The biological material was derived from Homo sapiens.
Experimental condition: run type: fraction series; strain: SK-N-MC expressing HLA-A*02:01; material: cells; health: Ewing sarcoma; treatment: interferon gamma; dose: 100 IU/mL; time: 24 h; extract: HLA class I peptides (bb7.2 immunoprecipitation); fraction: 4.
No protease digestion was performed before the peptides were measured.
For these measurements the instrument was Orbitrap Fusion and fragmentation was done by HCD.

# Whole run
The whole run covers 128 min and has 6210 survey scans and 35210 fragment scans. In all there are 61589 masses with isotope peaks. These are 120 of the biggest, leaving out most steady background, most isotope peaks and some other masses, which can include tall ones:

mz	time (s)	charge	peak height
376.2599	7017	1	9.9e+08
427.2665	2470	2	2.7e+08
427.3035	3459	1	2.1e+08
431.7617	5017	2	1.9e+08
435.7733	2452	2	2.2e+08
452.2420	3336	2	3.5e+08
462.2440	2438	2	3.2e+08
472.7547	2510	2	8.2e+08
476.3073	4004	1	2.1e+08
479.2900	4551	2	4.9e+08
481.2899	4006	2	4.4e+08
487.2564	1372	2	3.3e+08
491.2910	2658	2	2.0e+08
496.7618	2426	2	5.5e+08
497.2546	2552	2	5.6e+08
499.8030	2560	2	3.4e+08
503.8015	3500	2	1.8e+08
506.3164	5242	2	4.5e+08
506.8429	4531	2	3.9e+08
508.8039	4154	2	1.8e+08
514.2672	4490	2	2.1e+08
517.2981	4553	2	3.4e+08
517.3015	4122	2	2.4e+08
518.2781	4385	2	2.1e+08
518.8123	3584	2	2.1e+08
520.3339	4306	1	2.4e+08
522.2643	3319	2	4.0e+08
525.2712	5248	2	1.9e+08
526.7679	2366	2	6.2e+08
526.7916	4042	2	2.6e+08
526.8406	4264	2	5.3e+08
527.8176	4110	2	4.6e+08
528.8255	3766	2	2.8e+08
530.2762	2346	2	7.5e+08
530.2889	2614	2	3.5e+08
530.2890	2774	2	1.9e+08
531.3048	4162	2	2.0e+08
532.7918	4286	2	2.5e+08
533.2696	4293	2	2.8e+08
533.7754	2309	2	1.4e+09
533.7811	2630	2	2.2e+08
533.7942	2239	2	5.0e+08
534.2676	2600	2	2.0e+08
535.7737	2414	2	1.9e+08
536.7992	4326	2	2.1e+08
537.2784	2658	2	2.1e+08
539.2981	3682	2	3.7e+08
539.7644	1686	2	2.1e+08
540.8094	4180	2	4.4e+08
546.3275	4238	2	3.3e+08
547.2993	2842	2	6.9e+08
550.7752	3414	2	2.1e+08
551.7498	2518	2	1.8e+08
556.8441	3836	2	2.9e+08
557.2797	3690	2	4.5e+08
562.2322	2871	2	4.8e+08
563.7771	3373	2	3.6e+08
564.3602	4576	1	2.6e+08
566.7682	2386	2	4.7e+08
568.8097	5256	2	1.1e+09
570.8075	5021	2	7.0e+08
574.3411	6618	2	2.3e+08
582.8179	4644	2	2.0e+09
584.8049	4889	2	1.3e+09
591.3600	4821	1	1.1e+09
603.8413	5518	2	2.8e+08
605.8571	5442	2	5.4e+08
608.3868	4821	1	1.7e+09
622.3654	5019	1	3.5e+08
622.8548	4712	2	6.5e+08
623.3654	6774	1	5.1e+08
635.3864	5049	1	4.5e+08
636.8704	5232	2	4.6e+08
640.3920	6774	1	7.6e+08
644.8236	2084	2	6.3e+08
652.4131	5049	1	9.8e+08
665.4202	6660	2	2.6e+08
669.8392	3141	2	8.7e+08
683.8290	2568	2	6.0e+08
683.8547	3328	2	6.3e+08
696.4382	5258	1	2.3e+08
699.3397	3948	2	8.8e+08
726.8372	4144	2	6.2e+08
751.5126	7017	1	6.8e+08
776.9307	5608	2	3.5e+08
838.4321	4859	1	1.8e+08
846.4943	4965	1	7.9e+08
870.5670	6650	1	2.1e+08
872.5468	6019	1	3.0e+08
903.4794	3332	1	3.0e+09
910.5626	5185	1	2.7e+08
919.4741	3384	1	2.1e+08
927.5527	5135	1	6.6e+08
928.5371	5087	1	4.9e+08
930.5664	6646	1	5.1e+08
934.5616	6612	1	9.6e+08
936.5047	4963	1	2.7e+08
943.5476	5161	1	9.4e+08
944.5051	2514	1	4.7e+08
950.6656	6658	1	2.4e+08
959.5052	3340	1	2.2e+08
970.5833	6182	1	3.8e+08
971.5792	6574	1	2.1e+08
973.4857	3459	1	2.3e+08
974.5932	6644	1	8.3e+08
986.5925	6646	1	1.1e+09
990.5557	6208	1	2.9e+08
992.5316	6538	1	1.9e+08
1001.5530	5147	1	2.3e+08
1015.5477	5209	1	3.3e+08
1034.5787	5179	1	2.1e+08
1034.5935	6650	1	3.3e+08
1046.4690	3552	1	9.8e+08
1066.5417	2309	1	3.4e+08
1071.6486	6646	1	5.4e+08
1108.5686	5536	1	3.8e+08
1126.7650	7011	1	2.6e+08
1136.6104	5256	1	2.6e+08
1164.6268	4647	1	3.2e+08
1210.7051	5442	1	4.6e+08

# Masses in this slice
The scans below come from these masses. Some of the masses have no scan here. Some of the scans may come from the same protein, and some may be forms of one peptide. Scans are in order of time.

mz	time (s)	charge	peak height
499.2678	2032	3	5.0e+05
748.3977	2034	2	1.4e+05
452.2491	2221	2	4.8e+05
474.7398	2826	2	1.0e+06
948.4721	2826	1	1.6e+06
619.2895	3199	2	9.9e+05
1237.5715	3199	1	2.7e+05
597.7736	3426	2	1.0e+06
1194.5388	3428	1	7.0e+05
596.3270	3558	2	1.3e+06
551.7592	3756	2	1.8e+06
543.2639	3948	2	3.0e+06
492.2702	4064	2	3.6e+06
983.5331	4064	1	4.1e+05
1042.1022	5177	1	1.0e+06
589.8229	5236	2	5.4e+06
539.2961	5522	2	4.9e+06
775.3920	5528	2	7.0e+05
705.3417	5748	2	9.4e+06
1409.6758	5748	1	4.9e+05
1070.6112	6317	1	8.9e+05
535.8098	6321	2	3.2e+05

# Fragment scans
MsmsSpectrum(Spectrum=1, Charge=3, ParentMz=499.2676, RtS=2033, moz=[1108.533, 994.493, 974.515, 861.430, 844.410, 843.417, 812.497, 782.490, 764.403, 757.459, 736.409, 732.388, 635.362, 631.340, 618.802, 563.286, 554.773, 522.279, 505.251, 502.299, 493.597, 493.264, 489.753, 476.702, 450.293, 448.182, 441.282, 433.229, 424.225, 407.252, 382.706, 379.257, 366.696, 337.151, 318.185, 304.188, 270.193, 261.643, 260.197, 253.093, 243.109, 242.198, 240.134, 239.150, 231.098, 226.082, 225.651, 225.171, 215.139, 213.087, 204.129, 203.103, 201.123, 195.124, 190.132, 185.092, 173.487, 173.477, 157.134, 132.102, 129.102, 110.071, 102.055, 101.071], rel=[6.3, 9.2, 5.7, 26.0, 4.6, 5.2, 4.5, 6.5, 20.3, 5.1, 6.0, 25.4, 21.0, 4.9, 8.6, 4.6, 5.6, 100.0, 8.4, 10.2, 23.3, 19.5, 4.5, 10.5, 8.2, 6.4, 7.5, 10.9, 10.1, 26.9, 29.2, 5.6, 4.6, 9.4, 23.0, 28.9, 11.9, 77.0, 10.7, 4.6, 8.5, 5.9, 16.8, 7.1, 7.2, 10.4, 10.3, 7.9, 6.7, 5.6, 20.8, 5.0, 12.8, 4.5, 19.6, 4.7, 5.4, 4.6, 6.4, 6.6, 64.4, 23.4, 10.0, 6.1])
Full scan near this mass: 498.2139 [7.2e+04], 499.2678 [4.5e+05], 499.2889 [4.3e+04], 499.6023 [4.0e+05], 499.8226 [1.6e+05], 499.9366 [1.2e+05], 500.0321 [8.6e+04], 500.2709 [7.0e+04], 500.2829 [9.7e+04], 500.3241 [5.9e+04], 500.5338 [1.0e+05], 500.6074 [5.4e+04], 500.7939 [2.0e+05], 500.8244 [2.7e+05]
Labelled peaks:
132.10 y1
260.20 y2
502.30 y4
631.34 y5
732.39 y6
366.70 y6^2
861.43 y7
974.52 y8
270.19 b2
407.25 b3
204.13 b3^2
522.28 b4
261.64 b4^2
635.36 b5
318.19 b5^2
764.40 b6
382.71 b6^2
433.23 b7^2
994.49 b8
1108.53 b9
554.77 b9^2
618.80 b10^2
843.42 y7-18
844.41 y7-17
195.12 b3-18^2
505.25 b4-17
424.23 b7-18^2
242.20 a2
379.26 a3
736.41 a6
493.26 p-18^3
493.60 p-17^3
203.10 internal ET-28
213.09 internal ET-18
231.10 internal ET
243.11 internal NQ
253.09 internal HD
101.07 Q immonium
102.06 E immonium
110.07 H immonium
Candidates:
- RLHDIETENQKL [secure, 99%]
Source protein: Homeobox protein cut-like 1 (CUX1, P39880)

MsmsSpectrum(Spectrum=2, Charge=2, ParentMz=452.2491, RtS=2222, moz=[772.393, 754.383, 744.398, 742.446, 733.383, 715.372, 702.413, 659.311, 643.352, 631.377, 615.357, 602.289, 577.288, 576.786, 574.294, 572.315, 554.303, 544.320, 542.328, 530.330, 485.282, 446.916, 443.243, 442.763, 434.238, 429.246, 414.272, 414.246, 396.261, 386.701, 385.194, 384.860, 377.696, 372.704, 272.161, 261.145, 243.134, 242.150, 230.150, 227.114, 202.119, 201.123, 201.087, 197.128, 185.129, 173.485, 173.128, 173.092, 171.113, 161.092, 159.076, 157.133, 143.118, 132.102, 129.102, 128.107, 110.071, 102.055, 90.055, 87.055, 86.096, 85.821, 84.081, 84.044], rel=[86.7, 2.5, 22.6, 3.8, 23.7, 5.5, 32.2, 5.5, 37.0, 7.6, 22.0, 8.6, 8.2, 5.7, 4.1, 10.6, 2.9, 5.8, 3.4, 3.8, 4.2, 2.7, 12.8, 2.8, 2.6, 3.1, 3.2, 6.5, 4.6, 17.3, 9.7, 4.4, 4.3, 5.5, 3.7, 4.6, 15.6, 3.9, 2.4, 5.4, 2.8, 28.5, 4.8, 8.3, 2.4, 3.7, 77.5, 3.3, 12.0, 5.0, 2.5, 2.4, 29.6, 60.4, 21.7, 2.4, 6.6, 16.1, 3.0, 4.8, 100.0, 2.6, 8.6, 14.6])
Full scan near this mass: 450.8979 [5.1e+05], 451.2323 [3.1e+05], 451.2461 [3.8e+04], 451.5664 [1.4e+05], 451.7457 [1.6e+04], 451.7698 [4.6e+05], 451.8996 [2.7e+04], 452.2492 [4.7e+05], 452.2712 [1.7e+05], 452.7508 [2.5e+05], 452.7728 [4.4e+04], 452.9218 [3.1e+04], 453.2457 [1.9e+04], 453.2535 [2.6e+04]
Labelled peaks:
132.10 y1
261.15 y2
733.38 y7
171.11 b2
414.25 b4
485.28 b5
572.32 b6
643.35 b7
772.39 b8
386.70 b8^2
243.13 y2-18
715.37 y7-18
554.30 b6-18
754.38 b8-18
377.70 b8-18^2
143.12 a2
230.15 a3
544.32 a6
615.36 a7
744.40 a8
443.24 p-18^2
159.08 internal AS
173.09 internal AE-28
201.09 internal AE
84.04 E-18 immonium
86.10 L/I immonium
102.06 E immonium
Candidates:
- GLSRASAEL [secure, 99%]
Source protein: Secreted and transmembrane protein 1 (SECTM1, Q8WVN6)
Apparently also in the isolation window: SLATKIQAA (2+, m/z 451.77): y1 90.06, y2 161.09, b2 201.12, b3 272.16, y5 530.33, y6 631.38, y7 702.41, b7 742.45

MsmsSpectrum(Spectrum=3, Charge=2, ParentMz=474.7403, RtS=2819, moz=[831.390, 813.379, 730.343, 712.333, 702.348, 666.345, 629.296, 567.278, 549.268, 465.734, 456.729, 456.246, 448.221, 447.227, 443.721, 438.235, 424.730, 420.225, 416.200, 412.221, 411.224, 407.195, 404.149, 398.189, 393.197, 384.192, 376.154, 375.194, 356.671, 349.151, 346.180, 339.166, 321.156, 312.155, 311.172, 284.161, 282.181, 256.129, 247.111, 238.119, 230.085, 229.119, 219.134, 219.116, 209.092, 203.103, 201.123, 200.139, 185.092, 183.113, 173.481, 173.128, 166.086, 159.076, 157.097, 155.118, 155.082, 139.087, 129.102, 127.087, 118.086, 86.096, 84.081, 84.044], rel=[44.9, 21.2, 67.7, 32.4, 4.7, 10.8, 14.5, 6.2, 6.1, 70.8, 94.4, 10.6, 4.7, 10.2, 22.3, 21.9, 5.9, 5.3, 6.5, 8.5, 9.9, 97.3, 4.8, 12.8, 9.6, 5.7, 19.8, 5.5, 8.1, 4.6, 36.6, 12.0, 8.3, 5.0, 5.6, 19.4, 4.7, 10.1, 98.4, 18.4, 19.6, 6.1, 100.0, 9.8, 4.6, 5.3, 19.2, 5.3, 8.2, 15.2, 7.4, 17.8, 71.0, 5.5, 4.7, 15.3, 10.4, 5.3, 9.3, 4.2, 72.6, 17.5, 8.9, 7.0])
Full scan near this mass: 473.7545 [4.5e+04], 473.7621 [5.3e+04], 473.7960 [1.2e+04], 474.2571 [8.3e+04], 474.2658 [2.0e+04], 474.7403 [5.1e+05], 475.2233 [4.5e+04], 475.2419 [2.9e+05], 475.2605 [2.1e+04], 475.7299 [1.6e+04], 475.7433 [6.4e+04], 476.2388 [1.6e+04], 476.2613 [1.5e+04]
Labelled peaks:
118.09 y1
219.13 y2
247.11 b2
346.18 b3
629.30 b6
730.34 b7
831.39 b8
201.12 y2-18
456.25 y5-18
183.11 b2-64
282.18 b3-64
411.22 b4-64
666.35 b7-64
712.33 b7-18
813.38 b8-18
219.12 a2
702.35 a7
465.73 p-18^2
127.09 internal PG-28
155.08 internal PG
159.08 internal GT
185.09 internal TT-18
203.10 internal TT
229.12 internal VE
238.12 internal PGT-18
256.13 internal PGT
376.15 internal M[Oxidation]VE
84.04 E-18 immonium
Candidates:
- VM[Oxidation]VEPGTTV [probable, 90%]
Source protein: NADH-ubiquinone oxidoreductase 75 kDa subunit, mitochondrial (NDUFS1, P28331)

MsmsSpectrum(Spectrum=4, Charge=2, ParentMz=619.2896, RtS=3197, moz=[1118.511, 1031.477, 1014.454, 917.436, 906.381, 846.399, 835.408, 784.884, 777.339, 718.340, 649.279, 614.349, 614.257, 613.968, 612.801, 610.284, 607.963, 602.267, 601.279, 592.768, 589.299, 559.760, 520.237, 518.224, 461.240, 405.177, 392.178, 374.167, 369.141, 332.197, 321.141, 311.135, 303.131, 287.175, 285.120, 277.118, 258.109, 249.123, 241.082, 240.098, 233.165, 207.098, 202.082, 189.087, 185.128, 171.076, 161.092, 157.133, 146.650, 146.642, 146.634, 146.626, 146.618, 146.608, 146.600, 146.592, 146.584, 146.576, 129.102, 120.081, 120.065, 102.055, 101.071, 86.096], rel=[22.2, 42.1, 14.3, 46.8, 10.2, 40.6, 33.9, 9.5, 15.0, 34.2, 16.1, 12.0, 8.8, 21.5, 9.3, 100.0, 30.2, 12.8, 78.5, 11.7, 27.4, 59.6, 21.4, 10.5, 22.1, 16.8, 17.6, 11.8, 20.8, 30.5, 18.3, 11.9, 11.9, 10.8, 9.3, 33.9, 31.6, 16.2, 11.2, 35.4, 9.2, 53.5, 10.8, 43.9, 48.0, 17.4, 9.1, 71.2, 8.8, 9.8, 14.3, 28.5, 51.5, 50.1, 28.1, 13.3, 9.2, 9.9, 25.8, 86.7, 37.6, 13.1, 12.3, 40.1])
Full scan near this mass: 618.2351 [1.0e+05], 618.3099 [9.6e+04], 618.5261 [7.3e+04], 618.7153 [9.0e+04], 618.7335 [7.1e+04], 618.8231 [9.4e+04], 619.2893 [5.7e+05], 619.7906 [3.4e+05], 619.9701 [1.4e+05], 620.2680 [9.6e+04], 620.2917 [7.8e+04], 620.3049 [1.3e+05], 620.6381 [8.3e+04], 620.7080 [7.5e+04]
Labelled peaks:
120.07 y1
207.10 y2
321.14 y3
392.18 y4
520.24 y5
649.28 y6
777.34 y7
906.38 y8
185.13 b2
332.20 b3
461.24 b4
589.30 b5
718.34 b6
846.40 b7
917.44 b8
1031.48 b9
1118.51 b10
102.06 y1-18
189.09 y2-18
303.13 y3-18
374.17 y4-18
1014.45 b9-17
157.13 a2
610.28 p-18^2
202.08 internal NS
240.10 internal EQ-18
249.12 internal FE-28
258.11 internal EQ
277.12 internal FE
405.18 internal FEQ
86.10 L/I immonium
101.07 Q immonium
120.08 F immonium
Candidates:
- ALFEQEQANST [secure, 99%]
Source protein: Chondroitin sulfate glucuronyltransferase (CHPF2, Q9P2E5)

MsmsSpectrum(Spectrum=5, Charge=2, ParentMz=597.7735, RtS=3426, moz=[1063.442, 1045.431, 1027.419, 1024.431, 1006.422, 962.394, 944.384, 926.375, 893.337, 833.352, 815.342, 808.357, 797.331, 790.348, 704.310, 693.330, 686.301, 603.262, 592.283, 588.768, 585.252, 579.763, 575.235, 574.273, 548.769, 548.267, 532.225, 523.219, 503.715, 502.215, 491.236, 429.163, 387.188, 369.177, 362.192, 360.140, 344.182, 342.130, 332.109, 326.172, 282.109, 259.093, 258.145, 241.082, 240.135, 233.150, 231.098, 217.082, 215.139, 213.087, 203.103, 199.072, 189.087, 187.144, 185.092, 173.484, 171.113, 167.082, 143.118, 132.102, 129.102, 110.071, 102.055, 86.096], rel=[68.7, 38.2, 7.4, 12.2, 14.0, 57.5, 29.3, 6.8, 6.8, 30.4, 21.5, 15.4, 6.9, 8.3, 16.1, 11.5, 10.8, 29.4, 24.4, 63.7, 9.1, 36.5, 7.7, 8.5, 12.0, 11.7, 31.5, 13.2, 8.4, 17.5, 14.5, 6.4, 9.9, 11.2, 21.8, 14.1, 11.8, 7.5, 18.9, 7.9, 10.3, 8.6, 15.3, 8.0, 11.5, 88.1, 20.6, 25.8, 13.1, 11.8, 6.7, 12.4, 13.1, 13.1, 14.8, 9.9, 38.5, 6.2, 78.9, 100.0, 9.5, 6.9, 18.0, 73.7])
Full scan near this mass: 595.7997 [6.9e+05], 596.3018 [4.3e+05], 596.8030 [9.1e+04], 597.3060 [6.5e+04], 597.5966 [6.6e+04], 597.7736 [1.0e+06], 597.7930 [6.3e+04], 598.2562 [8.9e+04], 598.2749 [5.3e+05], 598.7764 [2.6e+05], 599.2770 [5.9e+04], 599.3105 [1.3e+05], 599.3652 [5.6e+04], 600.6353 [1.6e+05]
Labelled peaks:
132.10 y1
233.15 y2
362.19 y3
491.24 y4
592.28 y5
693.33 y6
808.36 y7
1024.43 y9
171.11 b2
258.15 b3
387.19 b4
502.22 b5
603.26 b6
704.31 b7
833.35 b8
962.39 b9
1063.44 b10
215.14 y2-18
344.18 y3-18
574.27 y5-18
790.35 y7-18
1006.42 y9-18
240.14 b3-18
369.18 b4-18
585.25 b6-18
686.30 b7-18
815.34 b8-18
944.38 b9-18
1045.43 b10-18
143.12 a2
588.77 p-18^2
185.09 internal TT-18
189.09 internal SE-28
199.07 internal SE-18
203.10 internal TT
213.09 internal TE-18
217.08 internal SE
231.10 internal TE
241.08 internal EE-18
259.09 internal EE
332.11 internal SED
342.13 internal TEE-18
360.14 internal TEE
86.10 L/I immonium
102.06 E immonium
Candidates:
- GLSEDTTEETL [secure, 99%]
Source protein: Nucleolin (NCL, P19338)

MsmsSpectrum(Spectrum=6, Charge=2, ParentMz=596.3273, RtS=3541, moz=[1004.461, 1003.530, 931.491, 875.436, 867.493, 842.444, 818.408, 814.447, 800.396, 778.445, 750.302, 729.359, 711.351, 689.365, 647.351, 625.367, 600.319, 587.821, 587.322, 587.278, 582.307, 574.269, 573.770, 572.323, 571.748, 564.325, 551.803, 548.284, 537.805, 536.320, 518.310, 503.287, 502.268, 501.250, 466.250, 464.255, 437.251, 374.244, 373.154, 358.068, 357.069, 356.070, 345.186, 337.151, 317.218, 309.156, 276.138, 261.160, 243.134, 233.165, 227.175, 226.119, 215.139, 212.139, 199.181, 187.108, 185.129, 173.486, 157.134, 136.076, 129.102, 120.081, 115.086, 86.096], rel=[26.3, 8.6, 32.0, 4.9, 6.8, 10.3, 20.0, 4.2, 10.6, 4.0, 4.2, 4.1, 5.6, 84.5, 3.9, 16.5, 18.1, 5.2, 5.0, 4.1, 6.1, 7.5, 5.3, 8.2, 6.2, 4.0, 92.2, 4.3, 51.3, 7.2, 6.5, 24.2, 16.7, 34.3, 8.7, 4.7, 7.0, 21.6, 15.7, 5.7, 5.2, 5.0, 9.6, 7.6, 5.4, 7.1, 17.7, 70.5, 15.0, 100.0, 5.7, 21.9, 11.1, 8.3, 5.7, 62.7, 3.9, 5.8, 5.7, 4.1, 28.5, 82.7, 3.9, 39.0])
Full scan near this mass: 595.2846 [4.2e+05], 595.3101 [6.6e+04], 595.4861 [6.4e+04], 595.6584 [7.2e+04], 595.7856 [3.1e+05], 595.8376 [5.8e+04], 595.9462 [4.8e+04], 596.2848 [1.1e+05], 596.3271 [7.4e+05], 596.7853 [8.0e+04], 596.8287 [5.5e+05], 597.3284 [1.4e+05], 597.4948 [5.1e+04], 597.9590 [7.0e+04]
Labelled peaks:
317.22 y3
464.26 y4
689.37 y6
345.19 y6^2
818.41 y7
931.49 y8
466.25 y8^2
261.16 b2
374.24 b3
503.29 b4
875.44 b7
1003.53 b8
502.27 b8^2
551.80 b9^2
625.37 y6-64
800.40 y7-18
867.49 y8-64
233.17 a2
564.33 p-64^2
587.32 p-18^2
199.18 internal LL-28
215.14 internal LE-28
226.12 internal PQ
227.18 internal LL
243.13 internal LE
276.14 internal M[Oxidation]K
373.15 internal PQM[Oxidation]
501.25 internal PQM[Oxidation]K
600.32 internal PQM[Oxidation]KV
86.10 L/I immonium
120.08 F immonium
587.82 p-18^2 13C
Candidates:
- FLLEPQM[Oxidation]KVA [secure, 99%]
Source protein: Secreted and transmembrane protein 1 (SECTM1, Q8WVN6)

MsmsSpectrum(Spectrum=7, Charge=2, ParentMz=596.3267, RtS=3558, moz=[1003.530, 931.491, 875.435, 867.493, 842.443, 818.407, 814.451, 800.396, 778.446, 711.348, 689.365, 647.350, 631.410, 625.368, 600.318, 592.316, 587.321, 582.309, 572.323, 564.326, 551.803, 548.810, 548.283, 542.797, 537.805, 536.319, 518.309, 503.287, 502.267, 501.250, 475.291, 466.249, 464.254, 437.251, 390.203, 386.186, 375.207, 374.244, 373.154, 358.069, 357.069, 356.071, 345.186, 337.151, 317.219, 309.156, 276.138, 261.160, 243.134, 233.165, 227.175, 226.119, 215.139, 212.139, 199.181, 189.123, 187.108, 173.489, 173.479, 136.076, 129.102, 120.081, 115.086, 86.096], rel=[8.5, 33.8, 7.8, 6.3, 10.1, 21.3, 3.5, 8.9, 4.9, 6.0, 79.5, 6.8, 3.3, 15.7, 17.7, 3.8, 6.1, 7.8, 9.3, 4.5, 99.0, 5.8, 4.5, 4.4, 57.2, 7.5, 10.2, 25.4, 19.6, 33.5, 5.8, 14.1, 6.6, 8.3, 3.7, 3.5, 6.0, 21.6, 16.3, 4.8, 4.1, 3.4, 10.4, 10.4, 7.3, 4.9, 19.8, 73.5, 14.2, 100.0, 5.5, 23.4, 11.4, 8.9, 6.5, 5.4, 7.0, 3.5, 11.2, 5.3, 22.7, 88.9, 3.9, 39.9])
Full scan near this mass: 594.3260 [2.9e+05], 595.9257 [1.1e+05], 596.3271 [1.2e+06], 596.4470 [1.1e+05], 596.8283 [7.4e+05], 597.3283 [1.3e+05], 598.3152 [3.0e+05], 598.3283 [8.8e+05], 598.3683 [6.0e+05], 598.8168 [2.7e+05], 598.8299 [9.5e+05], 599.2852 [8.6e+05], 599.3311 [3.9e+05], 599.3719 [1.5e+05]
The same precursor as scan 6 and at about the same time. The peaks in common include that scan's b9^2, y3, y4, y6, y6^2, y7, y8 and y8^2.
Labelled peaks:
189.12 y2
317.22 y3
464.25 y4
592.32 y5
689.37 y6
345.19 y6^2
818.41 y7
931.49 y8
466.25 y8^2
261.16 b2
374.24 b3
503.29 b4
875.44 b7
1003.53 b8
502.27 b8^2
551.80 b9^2
625.37 y6-64
800.40 y7-18
867.49 y8-64
542.80 b9-18^2
233.17 a2
475.29 a4
564.33 p-64^2
587.32 p-18^2
199.18 internal LL-28
215.14 internal LE-28
226.12 internal PQ
227.18 internal LL
243.13 internal LE
276.14 internal M[Oxidation]K
373.15 internal PQM[Oxidation]
375.21 internal M[Oxidation]KV
501.25 internal PQM[Oxidation]K
600.32 internal PQM[Oxidation]KV
86.10 L/I immonium
120.08 F immonium
Candidates:
- FLLEPQM[Oxidation]KVA [secure, 99%]
Source protein: Secreted and transmembrane protein 1 (SECTM1, Q8WVN6)

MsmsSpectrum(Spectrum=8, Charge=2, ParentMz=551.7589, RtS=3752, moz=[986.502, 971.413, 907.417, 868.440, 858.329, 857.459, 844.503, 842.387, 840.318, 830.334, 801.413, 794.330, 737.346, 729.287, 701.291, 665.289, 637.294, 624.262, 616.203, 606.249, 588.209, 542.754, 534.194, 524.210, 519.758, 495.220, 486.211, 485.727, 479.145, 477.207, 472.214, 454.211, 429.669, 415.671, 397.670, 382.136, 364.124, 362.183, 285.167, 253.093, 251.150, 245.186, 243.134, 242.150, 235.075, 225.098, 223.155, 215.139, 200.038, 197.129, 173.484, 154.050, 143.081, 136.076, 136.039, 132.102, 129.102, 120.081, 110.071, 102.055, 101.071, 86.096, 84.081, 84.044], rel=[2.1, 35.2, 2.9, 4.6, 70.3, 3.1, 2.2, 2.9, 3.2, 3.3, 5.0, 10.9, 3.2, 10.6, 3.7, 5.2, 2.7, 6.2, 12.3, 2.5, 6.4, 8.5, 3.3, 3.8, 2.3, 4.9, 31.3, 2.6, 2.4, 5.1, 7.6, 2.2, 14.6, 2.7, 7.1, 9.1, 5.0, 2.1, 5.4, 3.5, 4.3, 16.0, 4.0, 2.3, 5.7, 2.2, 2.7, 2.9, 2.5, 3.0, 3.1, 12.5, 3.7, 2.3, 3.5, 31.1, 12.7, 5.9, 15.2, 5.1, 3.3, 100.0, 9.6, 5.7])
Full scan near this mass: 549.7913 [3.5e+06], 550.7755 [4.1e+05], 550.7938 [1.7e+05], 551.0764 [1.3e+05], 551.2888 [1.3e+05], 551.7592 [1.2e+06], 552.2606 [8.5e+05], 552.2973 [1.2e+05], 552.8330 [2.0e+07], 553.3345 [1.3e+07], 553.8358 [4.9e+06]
Labelled peaks:
132.10 y1
245.19 y2
868.44 y7
235.08 b2
479.15 b4
616.20 b5
729.29 b6
858.33 b7
429.67 b7^2
971.41 b8
486.21 b8^2
665.29 b6-64
794.33 b7-64
840.32 b7-18
907.42 b8-64
477.21 b8-18^2
588.21 a5
701.29 a6
830.33 a7
519.76 p-64^2
542.75 p-18^2
215.14 internal LE-28
223.16 internal HL-28
225.10 internal DH-28
243.13 internal LE
251.15 internal HL
253.09 internal DH
364.12 internal EDH-18
382.14 internal EDH
495.22 internal EDHL
84.04 E-18 immonium
86.10 L/I immonium
102.06 E immonium
110.07 H immonium
Candidates:
- SM[Oxidation]EDHLEIL [secure, 99%]
Source protein: DNA polymerase delta subunit 2 (POLD2, P49005)

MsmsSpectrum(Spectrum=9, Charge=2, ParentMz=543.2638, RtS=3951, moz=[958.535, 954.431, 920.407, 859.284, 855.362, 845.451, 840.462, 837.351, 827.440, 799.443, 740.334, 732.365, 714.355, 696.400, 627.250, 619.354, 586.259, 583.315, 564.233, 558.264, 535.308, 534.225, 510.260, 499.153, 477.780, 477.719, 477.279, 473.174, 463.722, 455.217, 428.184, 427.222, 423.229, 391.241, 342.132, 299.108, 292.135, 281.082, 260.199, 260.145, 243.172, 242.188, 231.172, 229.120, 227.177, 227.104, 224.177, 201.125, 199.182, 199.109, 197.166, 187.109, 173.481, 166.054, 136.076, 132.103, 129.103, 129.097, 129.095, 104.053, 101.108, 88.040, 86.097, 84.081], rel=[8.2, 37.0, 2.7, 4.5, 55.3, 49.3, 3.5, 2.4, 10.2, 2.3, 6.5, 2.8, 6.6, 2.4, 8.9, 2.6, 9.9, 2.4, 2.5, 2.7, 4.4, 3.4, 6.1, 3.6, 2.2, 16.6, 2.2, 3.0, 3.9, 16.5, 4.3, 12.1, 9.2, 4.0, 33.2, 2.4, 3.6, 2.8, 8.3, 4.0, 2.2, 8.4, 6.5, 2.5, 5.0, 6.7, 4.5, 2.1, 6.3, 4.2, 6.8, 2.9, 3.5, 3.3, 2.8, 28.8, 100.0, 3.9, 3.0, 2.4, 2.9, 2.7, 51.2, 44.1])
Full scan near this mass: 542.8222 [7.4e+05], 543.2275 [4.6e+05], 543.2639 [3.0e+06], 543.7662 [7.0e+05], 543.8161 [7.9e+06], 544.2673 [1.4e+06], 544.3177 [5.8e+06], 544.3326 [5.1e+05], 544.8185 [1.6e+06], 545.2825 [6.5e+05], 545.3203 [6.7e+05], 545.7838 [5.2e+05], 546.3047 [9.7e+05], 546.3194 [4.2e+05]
Labelled peaks: none made
Candidates: unknown

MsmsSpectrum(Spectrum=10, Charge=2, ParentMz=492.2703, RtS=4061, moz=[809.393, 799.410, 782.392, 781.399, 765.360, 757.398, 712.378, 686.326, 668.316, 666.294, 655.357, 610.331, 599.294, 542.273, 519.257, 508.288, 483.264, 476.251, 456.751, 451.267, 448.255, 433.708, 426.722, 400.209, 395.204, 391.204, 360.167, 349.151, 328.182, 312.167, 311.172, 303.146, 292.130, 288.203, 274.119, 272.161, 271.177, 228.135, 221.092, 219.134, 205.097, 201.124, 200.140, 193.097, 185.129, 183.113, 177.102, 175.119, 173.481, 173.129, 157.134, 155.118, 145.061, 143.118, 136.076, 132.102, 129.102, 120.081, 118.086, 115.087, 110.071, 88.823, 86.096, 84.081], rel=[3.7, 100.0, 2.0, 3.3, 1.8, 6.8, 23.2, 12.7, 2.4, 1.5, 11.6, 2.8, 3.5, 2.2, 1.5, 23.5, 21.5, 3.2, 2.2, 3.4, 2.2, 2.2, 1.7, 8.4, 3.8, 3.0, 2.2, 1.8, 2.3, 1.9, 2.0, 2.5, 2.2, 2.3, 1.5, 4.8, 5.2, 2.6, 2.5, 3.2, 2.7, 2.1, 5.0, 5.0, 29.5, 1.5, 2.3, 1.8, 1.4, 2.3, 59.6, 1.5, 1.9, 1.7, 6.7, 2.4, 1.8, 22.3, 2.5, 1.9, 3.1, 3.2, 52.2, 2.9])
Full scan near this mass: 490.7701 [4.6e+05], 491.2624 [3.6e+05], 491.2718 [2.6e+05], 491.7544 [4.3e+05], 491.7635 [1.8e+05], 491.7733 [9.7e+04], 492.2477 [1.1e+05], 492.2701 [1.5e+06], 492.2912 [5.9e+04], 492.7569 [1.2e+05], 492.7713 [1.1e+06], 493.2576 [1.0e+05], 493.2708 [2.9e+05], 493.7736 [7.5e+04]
Labelled peaks:
132.10 y1
288.20 y2
451.27 y3
508.29 y4
655.36 y5
328.18 y5^2
712.38 y6
799.41 y7
400.21 y7^2
456.75 y8^2
185.13 b2
272.16 b3
476.25 b5
426.72 b8^2
271.18 y2-17
781.40 y7-18
391.20 y7-18^2
311.17 b4-18
157.13 a2
448.26 a5
483.26 p-18^2
145.06 internal SG
173.13 internal LS-28
177.10 internal GF-28
183.11 internal LS-18
193.10 internal GY-28
201.12 internal LS
205.10 internal GF
221.09 internal GY
274.12 internal SGF-18
292.13 internal SGF
349.15 internal SGFG
86.10 L/I immonium
120.08 F immonium
136.08 Y immonium
Candidates:
- ALSGFGYRL [secure, 99%]
Source protein: Programmed cell death protein 6 (PDCD6, O75340)

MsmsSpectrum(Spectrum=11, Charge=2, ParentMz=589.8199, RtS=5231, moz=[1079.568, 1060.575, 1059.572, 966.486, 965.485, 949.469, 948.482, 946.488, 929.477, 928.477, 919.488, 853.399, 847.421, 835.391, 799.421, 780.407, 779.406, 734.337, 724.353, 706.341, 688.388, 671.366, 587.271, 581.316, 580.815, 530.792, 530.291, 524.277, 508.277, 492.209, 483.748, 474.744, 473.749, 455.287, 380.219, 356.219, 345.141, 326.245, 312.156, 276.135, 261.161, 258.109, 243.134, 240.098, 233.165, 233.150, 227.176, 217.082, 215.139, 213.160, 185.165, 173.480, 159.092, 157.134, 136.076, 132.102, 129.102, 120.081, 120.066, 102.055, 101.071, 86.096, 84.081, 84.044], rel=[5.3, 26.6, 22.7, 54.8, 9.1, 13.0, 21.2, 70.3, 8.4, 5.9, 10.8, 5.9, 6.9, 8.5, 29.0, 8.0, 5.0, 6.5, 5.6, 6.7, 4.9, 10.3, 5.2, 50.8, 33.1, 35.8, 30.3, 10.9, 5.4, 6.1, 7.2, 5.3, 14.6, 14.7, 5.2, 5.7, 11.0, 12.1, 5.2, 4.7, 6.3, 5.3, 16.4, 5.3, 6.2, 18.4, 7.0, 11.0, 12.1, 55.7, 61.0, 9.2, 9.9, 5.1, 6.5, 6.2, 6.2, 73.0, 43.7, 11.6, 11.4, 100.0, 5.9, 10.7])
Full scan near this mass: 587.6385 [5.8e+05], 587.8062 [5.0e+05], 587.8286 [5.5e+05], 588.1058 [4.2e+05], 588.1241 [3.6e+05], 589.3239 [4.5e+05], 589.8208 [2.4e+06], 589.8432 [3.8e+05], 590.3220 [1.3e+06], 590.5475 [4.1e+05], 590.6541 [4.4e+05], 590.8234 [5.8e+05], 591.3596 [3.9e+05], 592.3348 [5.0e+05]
Labelled peaks:
120.07 y1
233.15 y2
380.22 y3
508.28 y4
724.35 y6
853.40 y7
966.49 y8
1079.57 y9
213.16 b2
326.25 b3
455.29 b4
671.37 b6
799.42 b7
946.49 b8
1059.57 b9
102.06 y1-18
215.14 y2-18
706.34 y6-18
835.39 y7-18
928.48 b8-18
185.17 a2
580.82 p-18^2
217.08 internal ES
227.18 internal LL
233.17 internal FL-28
240.10 internal EQ-18
243.13 internal LE
258.11 internal EQ
261.16 internal FL
276.14 internal QF
345.14 internal SEQ
356.22 internal LLE
492.21 internal SEQF
84.04 E-18 immonium
86.10 L/I immonium
101.07 Q immonium
120.08 F immonium
1060.58 b9 13C
Candidates:
- VLLESEQFLT [secure, 99%]
Source protein: Signal recognition particle 14 kDa protein (SRP14, P37108)

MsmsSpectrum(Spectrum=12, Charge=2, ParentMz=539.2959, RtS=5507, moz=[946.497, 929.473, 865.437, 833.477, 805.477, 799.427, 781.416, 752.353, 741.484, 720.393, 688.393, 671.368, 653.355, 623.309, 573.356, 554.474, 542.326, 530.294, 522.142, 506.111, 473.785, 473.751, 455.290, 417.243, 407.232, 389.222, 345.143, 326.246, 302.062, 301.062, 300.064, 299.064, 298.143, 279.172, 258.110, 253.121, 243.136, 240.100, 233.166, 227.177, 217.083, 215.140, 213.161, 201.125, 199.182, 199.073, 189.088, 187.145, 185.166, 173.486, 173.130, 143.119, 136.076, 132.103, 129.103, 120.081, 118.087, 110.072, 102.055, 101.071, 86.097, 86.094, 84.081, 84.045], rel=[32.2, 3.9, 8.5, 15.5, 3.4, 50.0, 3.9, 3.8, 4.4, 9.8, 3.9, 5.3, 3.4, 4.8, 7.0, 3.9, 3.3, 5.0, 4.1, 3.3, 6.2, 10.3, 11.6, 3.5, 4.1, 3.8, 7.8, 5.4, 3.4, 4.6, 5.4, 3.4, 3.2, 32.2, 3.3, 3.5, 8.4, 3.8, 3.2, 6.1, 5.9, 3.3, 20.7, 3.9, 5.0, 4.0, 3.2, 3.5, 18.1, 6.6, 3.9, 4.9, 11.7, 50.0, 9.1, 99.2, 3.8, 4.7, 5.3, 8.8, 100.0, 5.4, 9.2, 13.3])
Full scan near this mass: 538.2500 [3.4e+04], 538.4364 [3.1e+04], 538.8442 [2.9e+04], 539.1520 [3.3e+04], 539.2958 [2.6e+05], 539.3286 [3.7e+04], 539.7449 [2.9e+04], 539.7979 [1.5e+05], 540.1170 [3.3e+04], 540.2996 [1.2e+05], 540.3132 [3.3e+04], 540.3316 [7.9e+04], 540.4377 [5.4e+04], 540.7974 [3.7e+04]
Relative to scan 11, the neutral mass is about 101.05 Da lighter. The peaks in common include that scan's b2, b3, b4, b6, b7 and b8. Shifted by that mass: that scan's y2 to 132.10 (y1 here), y3 to 279.17 (y2 here), y4 to 407.23 (y3 here), y6 to 623.31 (y5 here), y7 to 752.35 (y6 here).
Labelled peaks:
132.10 y1
279.17 y2
407.23 y3
623.31 y5
752.35 y6
865.44 y7
213.16 b2
326.25 b3
455.29 b4
542.33 b5
671.37 b6
799.43 b7
946.50 b8
389.22 y3-18
653.36 b6-18
781.42 b7-18
929.47 b8-17
185.17 a2
530.29 p-18^2
189.09 internal ES-28
199.07 internal ES-18
199.18 internal LL-28
215.14 internal LE-28
217.08 internal ES
227.18 internal LL
240.10 internal EQ-18
243.14 internal LE
258.11 internal EQ
345.14 internal SEQ
84.05 E-18 immonium
86.10 L/I immonium
101.07 Q immonium
102.06 E immonium
120.08 F immonium
Candidates:
- VLLESEQFL [secure, 99%]
Source protein: Signal recognition particle 14 kDa protein (SRP14, P37108)

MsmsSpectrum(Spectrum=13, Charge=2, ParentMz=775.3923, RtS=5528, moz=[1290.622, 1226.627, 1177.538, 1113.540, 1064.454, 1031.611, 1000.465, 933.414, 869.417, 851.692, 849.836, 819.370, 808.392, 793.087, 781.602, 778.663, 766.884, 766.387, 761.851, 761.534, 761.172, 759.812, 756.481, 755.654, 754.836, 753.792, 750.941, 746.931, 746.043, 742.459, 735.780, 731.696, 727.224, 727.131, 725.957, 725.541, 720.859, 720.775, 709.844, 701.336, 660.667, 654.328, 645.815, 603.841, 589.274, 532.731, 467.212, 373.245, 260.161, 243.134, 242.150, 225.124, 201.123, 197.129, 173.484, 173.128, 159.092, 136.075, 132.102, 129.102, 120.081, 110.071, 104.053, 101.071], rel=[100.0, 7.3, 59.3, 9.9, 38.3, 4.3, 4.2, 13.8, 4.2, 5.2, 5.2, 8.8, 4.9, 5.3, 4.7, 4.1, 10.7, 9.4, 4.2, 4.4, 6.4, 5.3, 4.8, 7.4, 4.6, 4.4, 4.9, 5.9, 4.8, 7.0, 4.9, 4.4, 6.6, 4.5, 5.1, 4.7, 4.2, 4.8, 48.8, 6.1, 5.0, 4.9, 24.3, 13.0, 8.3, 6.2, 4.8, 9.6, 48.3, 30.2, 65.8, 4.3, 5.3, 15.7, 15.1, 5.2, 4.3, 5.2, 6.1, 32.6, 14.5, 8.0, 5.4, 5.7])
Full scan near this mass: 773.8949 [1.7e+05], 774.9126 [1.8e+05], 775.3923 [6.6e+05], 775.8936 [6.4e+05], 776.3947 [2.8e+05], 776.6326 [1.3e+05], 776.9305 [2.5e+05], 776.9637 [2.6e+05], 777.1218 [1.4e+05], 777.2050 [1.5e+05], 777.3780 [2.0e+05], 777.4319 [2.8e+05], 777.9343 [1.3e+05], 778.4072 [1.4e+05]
Labelled peaks:
132.10 y1
260.16 y2
373.25 y3
819.37 b6
933.41 b7
467.21 b7^2
1064.45 b8
532.73 b8^2
1177.54 b9
589.27 b9^2
1290.62 b10
645.82 b10^2
709.84 b11^2
242.15 y2-18
243.13 y2-17
869.42 b7-64
1113.54 b9-64
1226.63 b10-64
701.34 b11-17^2
766.39 p-18^2
766.88 p-17^2
101.07 Q immonium
104.05 M immonium
159.09 W immonium
Candidates:
- KLWEM[Oxidation]DNMLIQI [secure, 99%]
Source protein: MORF4 family-associated protein 1 (MRFAP1, Q9Y605) (or a close relative)

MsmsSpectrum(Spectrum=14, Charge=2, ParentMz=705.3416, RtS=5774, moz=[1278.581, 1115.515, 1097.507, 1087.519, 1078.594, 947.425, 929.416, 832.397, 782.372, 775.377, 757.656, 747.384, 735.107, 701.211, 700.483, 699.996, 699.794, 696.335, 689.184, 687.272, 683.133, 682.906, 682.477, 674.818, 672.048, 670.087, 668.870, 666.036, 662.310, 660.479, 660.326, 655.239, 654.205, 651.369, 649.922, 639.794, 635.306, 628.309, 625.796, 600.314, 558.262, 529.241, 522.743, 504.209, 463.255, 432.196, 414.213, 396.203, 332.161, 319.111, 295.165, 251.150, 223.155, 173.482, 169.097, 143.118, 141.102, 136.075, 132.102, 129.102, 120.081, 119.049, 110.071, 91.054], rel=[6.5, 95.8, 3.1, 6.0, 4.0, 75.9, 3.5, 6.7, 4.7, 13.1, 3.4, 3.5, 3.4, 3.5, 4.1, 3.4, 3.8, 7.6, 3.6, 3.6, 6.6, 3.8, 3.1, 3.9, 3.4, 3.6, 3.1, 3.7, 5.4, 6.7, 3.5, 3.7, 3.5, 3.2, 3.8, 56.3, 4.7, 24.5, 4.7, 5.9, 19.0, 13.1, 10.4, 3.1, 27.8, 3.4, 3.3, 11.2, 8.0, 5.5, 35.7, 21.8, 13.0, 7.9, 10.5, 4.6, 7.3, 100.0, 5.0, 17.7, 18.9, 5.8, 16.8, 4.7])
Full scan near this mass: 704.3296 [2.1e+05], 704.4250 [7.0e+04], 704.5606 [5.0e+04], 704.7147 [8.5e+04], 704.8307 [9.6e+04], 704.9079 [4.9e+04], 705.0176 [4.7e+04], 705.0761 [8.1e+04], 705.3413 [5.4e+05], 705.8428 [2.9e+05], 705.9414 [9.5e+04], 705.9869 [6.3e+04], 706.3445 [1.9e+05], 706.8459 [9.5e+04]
Labelled peaks:
132.10 y1
295.17 y2
463.26 y4
635.31 y6
782.37 y7
251.15 b2
414.21 b3
529.24 b4
628.31 b5
775.38 b6
832.40 b7
947.43 b8
522.74 b9^2
1115.52 b10
558.26 b10^2
1278.58 b11
639.79 b11^2
396.20 b3-18
929.42 b8-18
1097.51 b10-18
223.16 a2
600.31 a5
747.38 a6
1087.52 a10
696.34 p-18^2
141.10 internal PA-28
169.10 internal PA
332.16 internal PAY
110.07 H immonium
120.08 F immonium
136.08 Y immonium
Candidates:
- HLYDVFGDPAYL [secure, 99%]
Source protein: Glutathione S-transferase LANCL1 (LANCL1, O43813)

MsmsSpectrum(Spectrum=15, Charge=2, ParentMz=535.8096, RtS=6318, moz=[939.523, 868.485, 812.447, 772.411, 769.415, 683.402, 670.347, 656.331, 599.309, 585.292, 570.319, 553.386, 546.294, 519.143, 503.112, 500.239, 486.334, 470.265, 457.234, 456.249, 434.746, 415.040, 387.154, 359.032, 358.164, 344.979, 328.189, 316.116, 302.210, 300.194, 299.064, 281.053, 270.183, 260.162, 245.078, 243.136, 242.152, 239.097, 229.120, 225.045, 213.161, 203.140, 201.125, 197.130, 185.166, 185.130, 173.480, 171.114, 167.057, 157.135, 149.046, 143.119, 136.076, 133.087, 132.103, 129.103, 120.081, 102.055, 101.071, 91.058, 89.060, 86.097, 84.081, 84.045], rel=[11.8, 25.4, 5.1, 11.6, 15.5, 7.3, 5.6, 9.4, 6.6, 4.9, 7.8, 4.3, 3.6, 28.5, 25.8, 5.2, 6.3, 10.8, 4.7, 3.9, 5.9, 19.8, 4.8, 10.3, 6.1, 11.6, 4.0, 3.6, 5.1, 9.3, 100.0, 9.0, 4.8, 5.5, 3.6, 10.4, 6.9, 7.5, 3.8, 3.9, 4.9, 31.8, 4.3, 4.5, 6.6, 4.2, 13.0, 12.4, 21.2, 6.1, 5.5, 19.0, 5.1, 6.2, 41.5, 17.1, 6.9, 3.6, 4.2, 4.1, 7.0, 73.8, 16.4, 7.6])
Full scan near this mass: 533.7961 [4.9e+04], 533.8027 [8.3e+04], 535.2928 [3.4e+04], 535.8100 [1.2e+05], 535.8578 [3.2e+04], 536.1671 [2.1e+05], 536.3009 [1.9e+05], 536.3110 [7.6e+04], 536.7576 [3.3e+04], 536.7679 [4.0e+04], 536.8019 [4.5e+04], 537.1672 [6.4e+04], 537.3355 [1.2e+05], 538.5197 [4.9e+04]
Labelled peaks:
132.10 y1
203.14 y2
302.21 y3
486.33 y5
171.11 b2
270.18 b3
456.25 b5
585.29 b6
656.33 b7
769.42 b8
868.49 b9
939.52 b10
185.13 y2-18
143.12 a2
316.12 internal DAE
328.19 internal LVD
387.15 internal DAEA
84.05 E-18 immonium
86.10 L/I immonium
102.06 E immonium
Candidates:
- GLVDAEALVAL [secure, 99%]
Source protein: NADH-ubiquinone oxidoreductase 75 kDa subunit, mitochondrial (NDUFS1, P28331)

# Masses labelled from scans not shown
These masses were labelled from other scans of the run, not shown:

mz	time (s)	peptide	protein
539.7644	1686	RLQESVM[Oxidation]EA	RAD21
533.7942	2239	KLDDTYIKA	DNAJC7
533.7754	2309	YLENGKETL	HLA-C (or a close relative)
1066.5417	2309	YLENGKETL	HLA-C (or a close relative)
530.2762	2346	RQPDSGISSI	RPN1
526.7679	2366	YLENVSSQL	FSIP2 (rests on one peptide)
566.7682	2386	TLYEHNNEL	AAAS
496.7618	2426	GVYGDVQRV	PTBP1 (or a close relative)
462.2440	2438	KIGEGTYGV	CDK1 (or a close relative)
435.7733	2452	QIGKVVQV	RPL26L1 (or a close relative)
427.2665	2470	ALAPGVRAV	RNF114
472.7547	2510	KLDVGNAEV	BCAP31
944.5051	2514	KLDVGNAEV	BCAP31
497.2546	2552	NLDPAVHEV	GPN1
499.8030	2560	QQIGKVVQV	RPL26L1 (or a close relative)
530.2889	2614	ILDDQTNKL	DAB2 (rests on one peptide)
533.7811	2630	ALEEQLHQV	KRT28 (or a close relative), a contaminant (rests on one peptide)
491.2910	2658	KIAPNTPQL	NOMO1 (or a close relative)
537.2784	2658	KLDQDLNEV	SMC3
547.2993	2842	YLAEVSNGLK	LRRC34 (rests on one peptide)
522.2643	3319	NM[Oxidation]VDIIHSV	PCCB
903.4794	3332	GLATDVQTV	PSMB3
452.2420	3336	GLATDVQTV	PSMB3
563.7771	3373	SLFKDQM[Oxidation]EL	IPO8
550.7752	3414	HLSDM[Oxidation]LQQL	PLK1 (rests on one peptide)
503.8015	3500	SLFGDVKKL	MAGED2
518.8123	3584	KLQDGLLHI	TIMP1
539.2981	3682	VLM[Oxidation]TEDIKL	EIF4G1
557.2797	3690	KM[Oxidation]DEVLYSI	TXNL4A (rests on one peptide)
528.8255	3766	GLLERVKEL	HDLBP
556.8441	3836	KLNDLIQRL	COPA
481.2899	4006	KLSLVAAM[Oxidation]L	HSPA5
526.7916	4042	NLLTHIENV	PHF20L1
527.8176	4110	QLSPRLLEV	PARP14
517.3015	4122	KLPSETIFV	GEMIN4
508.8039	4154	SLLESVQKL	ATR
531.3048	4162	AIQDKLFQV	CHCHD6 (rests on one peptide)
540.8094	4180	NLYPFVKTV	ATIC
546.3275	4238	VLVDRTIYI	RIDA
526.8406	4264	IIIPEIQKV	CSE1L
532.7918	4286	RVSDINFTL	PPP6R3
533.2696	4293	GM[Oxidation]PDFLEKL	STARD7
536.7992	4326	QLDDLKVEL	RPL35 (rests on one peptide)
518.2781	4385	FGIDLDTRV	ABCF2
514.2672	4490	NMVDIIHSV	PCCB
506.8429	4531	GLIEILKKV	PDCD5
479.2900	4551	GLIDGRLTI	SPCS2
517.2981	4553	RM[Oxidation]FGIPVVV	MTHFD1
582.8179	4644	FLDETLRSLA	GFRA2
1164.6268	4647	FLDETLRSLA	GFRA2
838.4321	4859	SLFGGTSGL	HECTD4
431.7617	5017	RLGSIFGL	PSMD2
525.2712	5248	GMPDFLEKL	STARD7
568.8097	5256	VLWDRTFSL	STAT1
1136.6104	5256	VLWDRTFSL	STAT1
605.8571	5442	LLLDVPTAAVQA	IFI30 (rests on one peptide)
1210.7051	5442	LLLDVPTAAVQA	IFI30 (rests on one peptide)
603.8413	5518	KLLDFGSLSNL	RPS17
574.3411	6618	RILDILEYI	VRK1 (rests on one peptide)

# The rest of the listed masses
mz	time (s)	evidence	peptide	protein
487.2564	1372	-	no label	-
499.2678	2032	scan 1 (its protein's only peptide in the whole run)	RLHDIETENQKL	CUX1 (rests on one peptide)
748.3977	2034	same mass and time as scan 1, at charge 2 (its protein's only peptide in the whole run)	RLHDIETENQKL	CUX1 (rests on one peptide)
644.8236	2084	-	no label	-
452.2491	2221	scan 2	GLSRASAEL	SECTM1
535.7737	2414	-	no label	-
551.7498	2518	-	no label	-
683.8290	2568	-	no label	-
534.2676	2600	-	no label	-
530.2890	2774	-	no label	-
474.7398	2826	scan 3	VM[Oxidation]VEPGTTV	NDUFS1
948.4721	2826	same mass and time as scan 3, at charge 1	VM[Oxidation]VEPGTTV	NDUFS1
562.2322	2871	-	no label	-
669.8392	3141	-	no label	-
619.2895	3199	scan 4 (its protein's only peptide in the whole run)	ALFEQEQANST	CHPF2 (rests on one peptide)
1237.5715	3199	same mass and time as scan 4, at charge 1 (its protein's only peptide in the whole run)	ALFEQEQANST	CHPF2 (rests on one peptide)
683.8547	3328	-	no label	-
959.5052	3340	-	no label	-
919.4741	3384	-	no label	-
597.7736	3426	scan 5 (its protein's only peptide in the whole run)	GLSEDTTEETL	NCL (rests on one peptide)
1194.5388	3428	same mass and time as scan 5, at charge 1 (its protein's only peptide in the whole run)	GLSEDTTEETL	NCL (rests on one peptide)
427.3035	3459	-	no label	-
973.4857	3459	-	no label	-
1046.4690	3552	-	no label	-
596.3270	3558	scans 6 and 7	FLLEPQM[Oxidation]KVA	SECTM1
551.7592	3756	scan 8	SM[Oxidation]EDHLEIL	POLD2
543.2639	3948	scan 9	no label	-
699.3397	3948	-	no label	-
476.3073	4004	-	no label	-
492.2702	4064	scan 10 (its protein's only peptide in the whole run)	ALSGFGYRL	PDCD6 (rests on one peptide)
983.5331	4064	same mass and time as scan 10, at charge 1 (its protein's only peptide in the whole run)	ALSGFGYRL	PDCD6 (rests on one peptide)
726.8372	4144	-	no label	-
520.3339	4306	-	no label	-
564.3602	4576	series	likely an ethoxylated polymer, one of a series with steps of C2H4O	-
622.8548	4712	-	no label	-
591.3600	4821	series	likely an ethoxylated polymer, one of a series with steps of C2H4O	-
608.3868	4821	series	likely an ethoxylated polymer, one of a series with steps of C2H4O	-
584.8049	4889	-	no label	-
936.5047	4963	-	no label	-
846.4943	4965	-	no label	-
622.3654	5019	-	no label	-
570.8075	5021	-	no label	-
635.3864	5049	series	likely an ethoxylated polymer, one of a series with steps of C2H4O	-
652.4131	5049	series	likely an ethoxylated polymer, one of a series with steps of C2H4O	-
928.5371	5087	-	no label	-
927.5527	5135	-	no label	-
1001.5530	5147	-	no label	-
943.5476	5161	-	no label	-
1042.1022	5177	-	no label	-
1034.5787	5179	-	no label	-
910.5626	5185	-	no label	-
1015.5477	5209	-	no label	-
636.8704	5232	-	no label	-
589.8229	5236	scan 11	VLLESEQFLT	SRP14
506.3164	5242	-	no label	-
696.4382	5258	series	likely an ethoxylated polymer, one of a series with steps of C2H4O	-
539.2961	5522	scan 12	VLLESEQFL	SRP14
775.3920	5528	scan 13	KLWEM[Oxidation]DNMLIQI	MRFAP1 (or a close relative)
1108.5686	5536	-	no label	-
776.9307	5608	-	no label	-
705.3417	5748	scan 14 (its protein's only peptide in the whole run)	HLYDVFGDPAYL	LANCL1 (rests on one peptide)
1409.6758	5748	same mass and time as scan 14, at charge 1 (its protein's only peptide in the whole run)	HLYDVFGDPAYL	LANCL1 (rests on one peptide)
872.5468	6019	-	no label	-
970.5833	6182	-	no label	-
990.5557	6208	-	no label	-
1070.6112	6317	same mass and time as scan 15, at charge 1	GLVDAEALVAL	NDUFS1
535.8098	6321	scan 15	GLVDAEALVAL	NDUFS1
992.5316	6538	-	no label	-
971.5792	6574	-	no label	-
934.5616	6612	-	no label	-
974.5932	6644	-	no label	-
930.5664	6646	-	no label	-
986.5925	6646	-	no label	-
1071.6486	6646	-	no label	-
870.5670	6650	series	likely an ethoxylated polymer, one of a series with steps of C2H4O	-
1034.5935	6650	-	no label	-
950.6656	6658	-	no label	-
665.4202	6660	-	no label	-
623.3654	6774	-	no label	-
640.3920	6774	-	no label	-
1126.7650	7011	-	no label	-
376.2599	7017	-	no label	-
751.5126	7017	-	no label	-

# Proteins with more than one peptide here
- Scans 2, 6 and 7: 2 peptides of Secreted and transmembrane protein 1 (SECTM1, Q8WVN6). These scans cover residues 183-192 and 201-209 of its 248 residues.
- Scans 3 and 15: 2 peptides of NADH-ubiquinone oxidoreductase 75 kDa subunit, mitochondrial (NDUFS1, P28331). These scans cover residues 41-49 and 344-354 of its 727 residues.
- Scans 11 and 12: 2 peptides of Signal recognition particle 14 kDa protein (SRP14, P37108). These scans cover residues 2-11 of its 136 residues.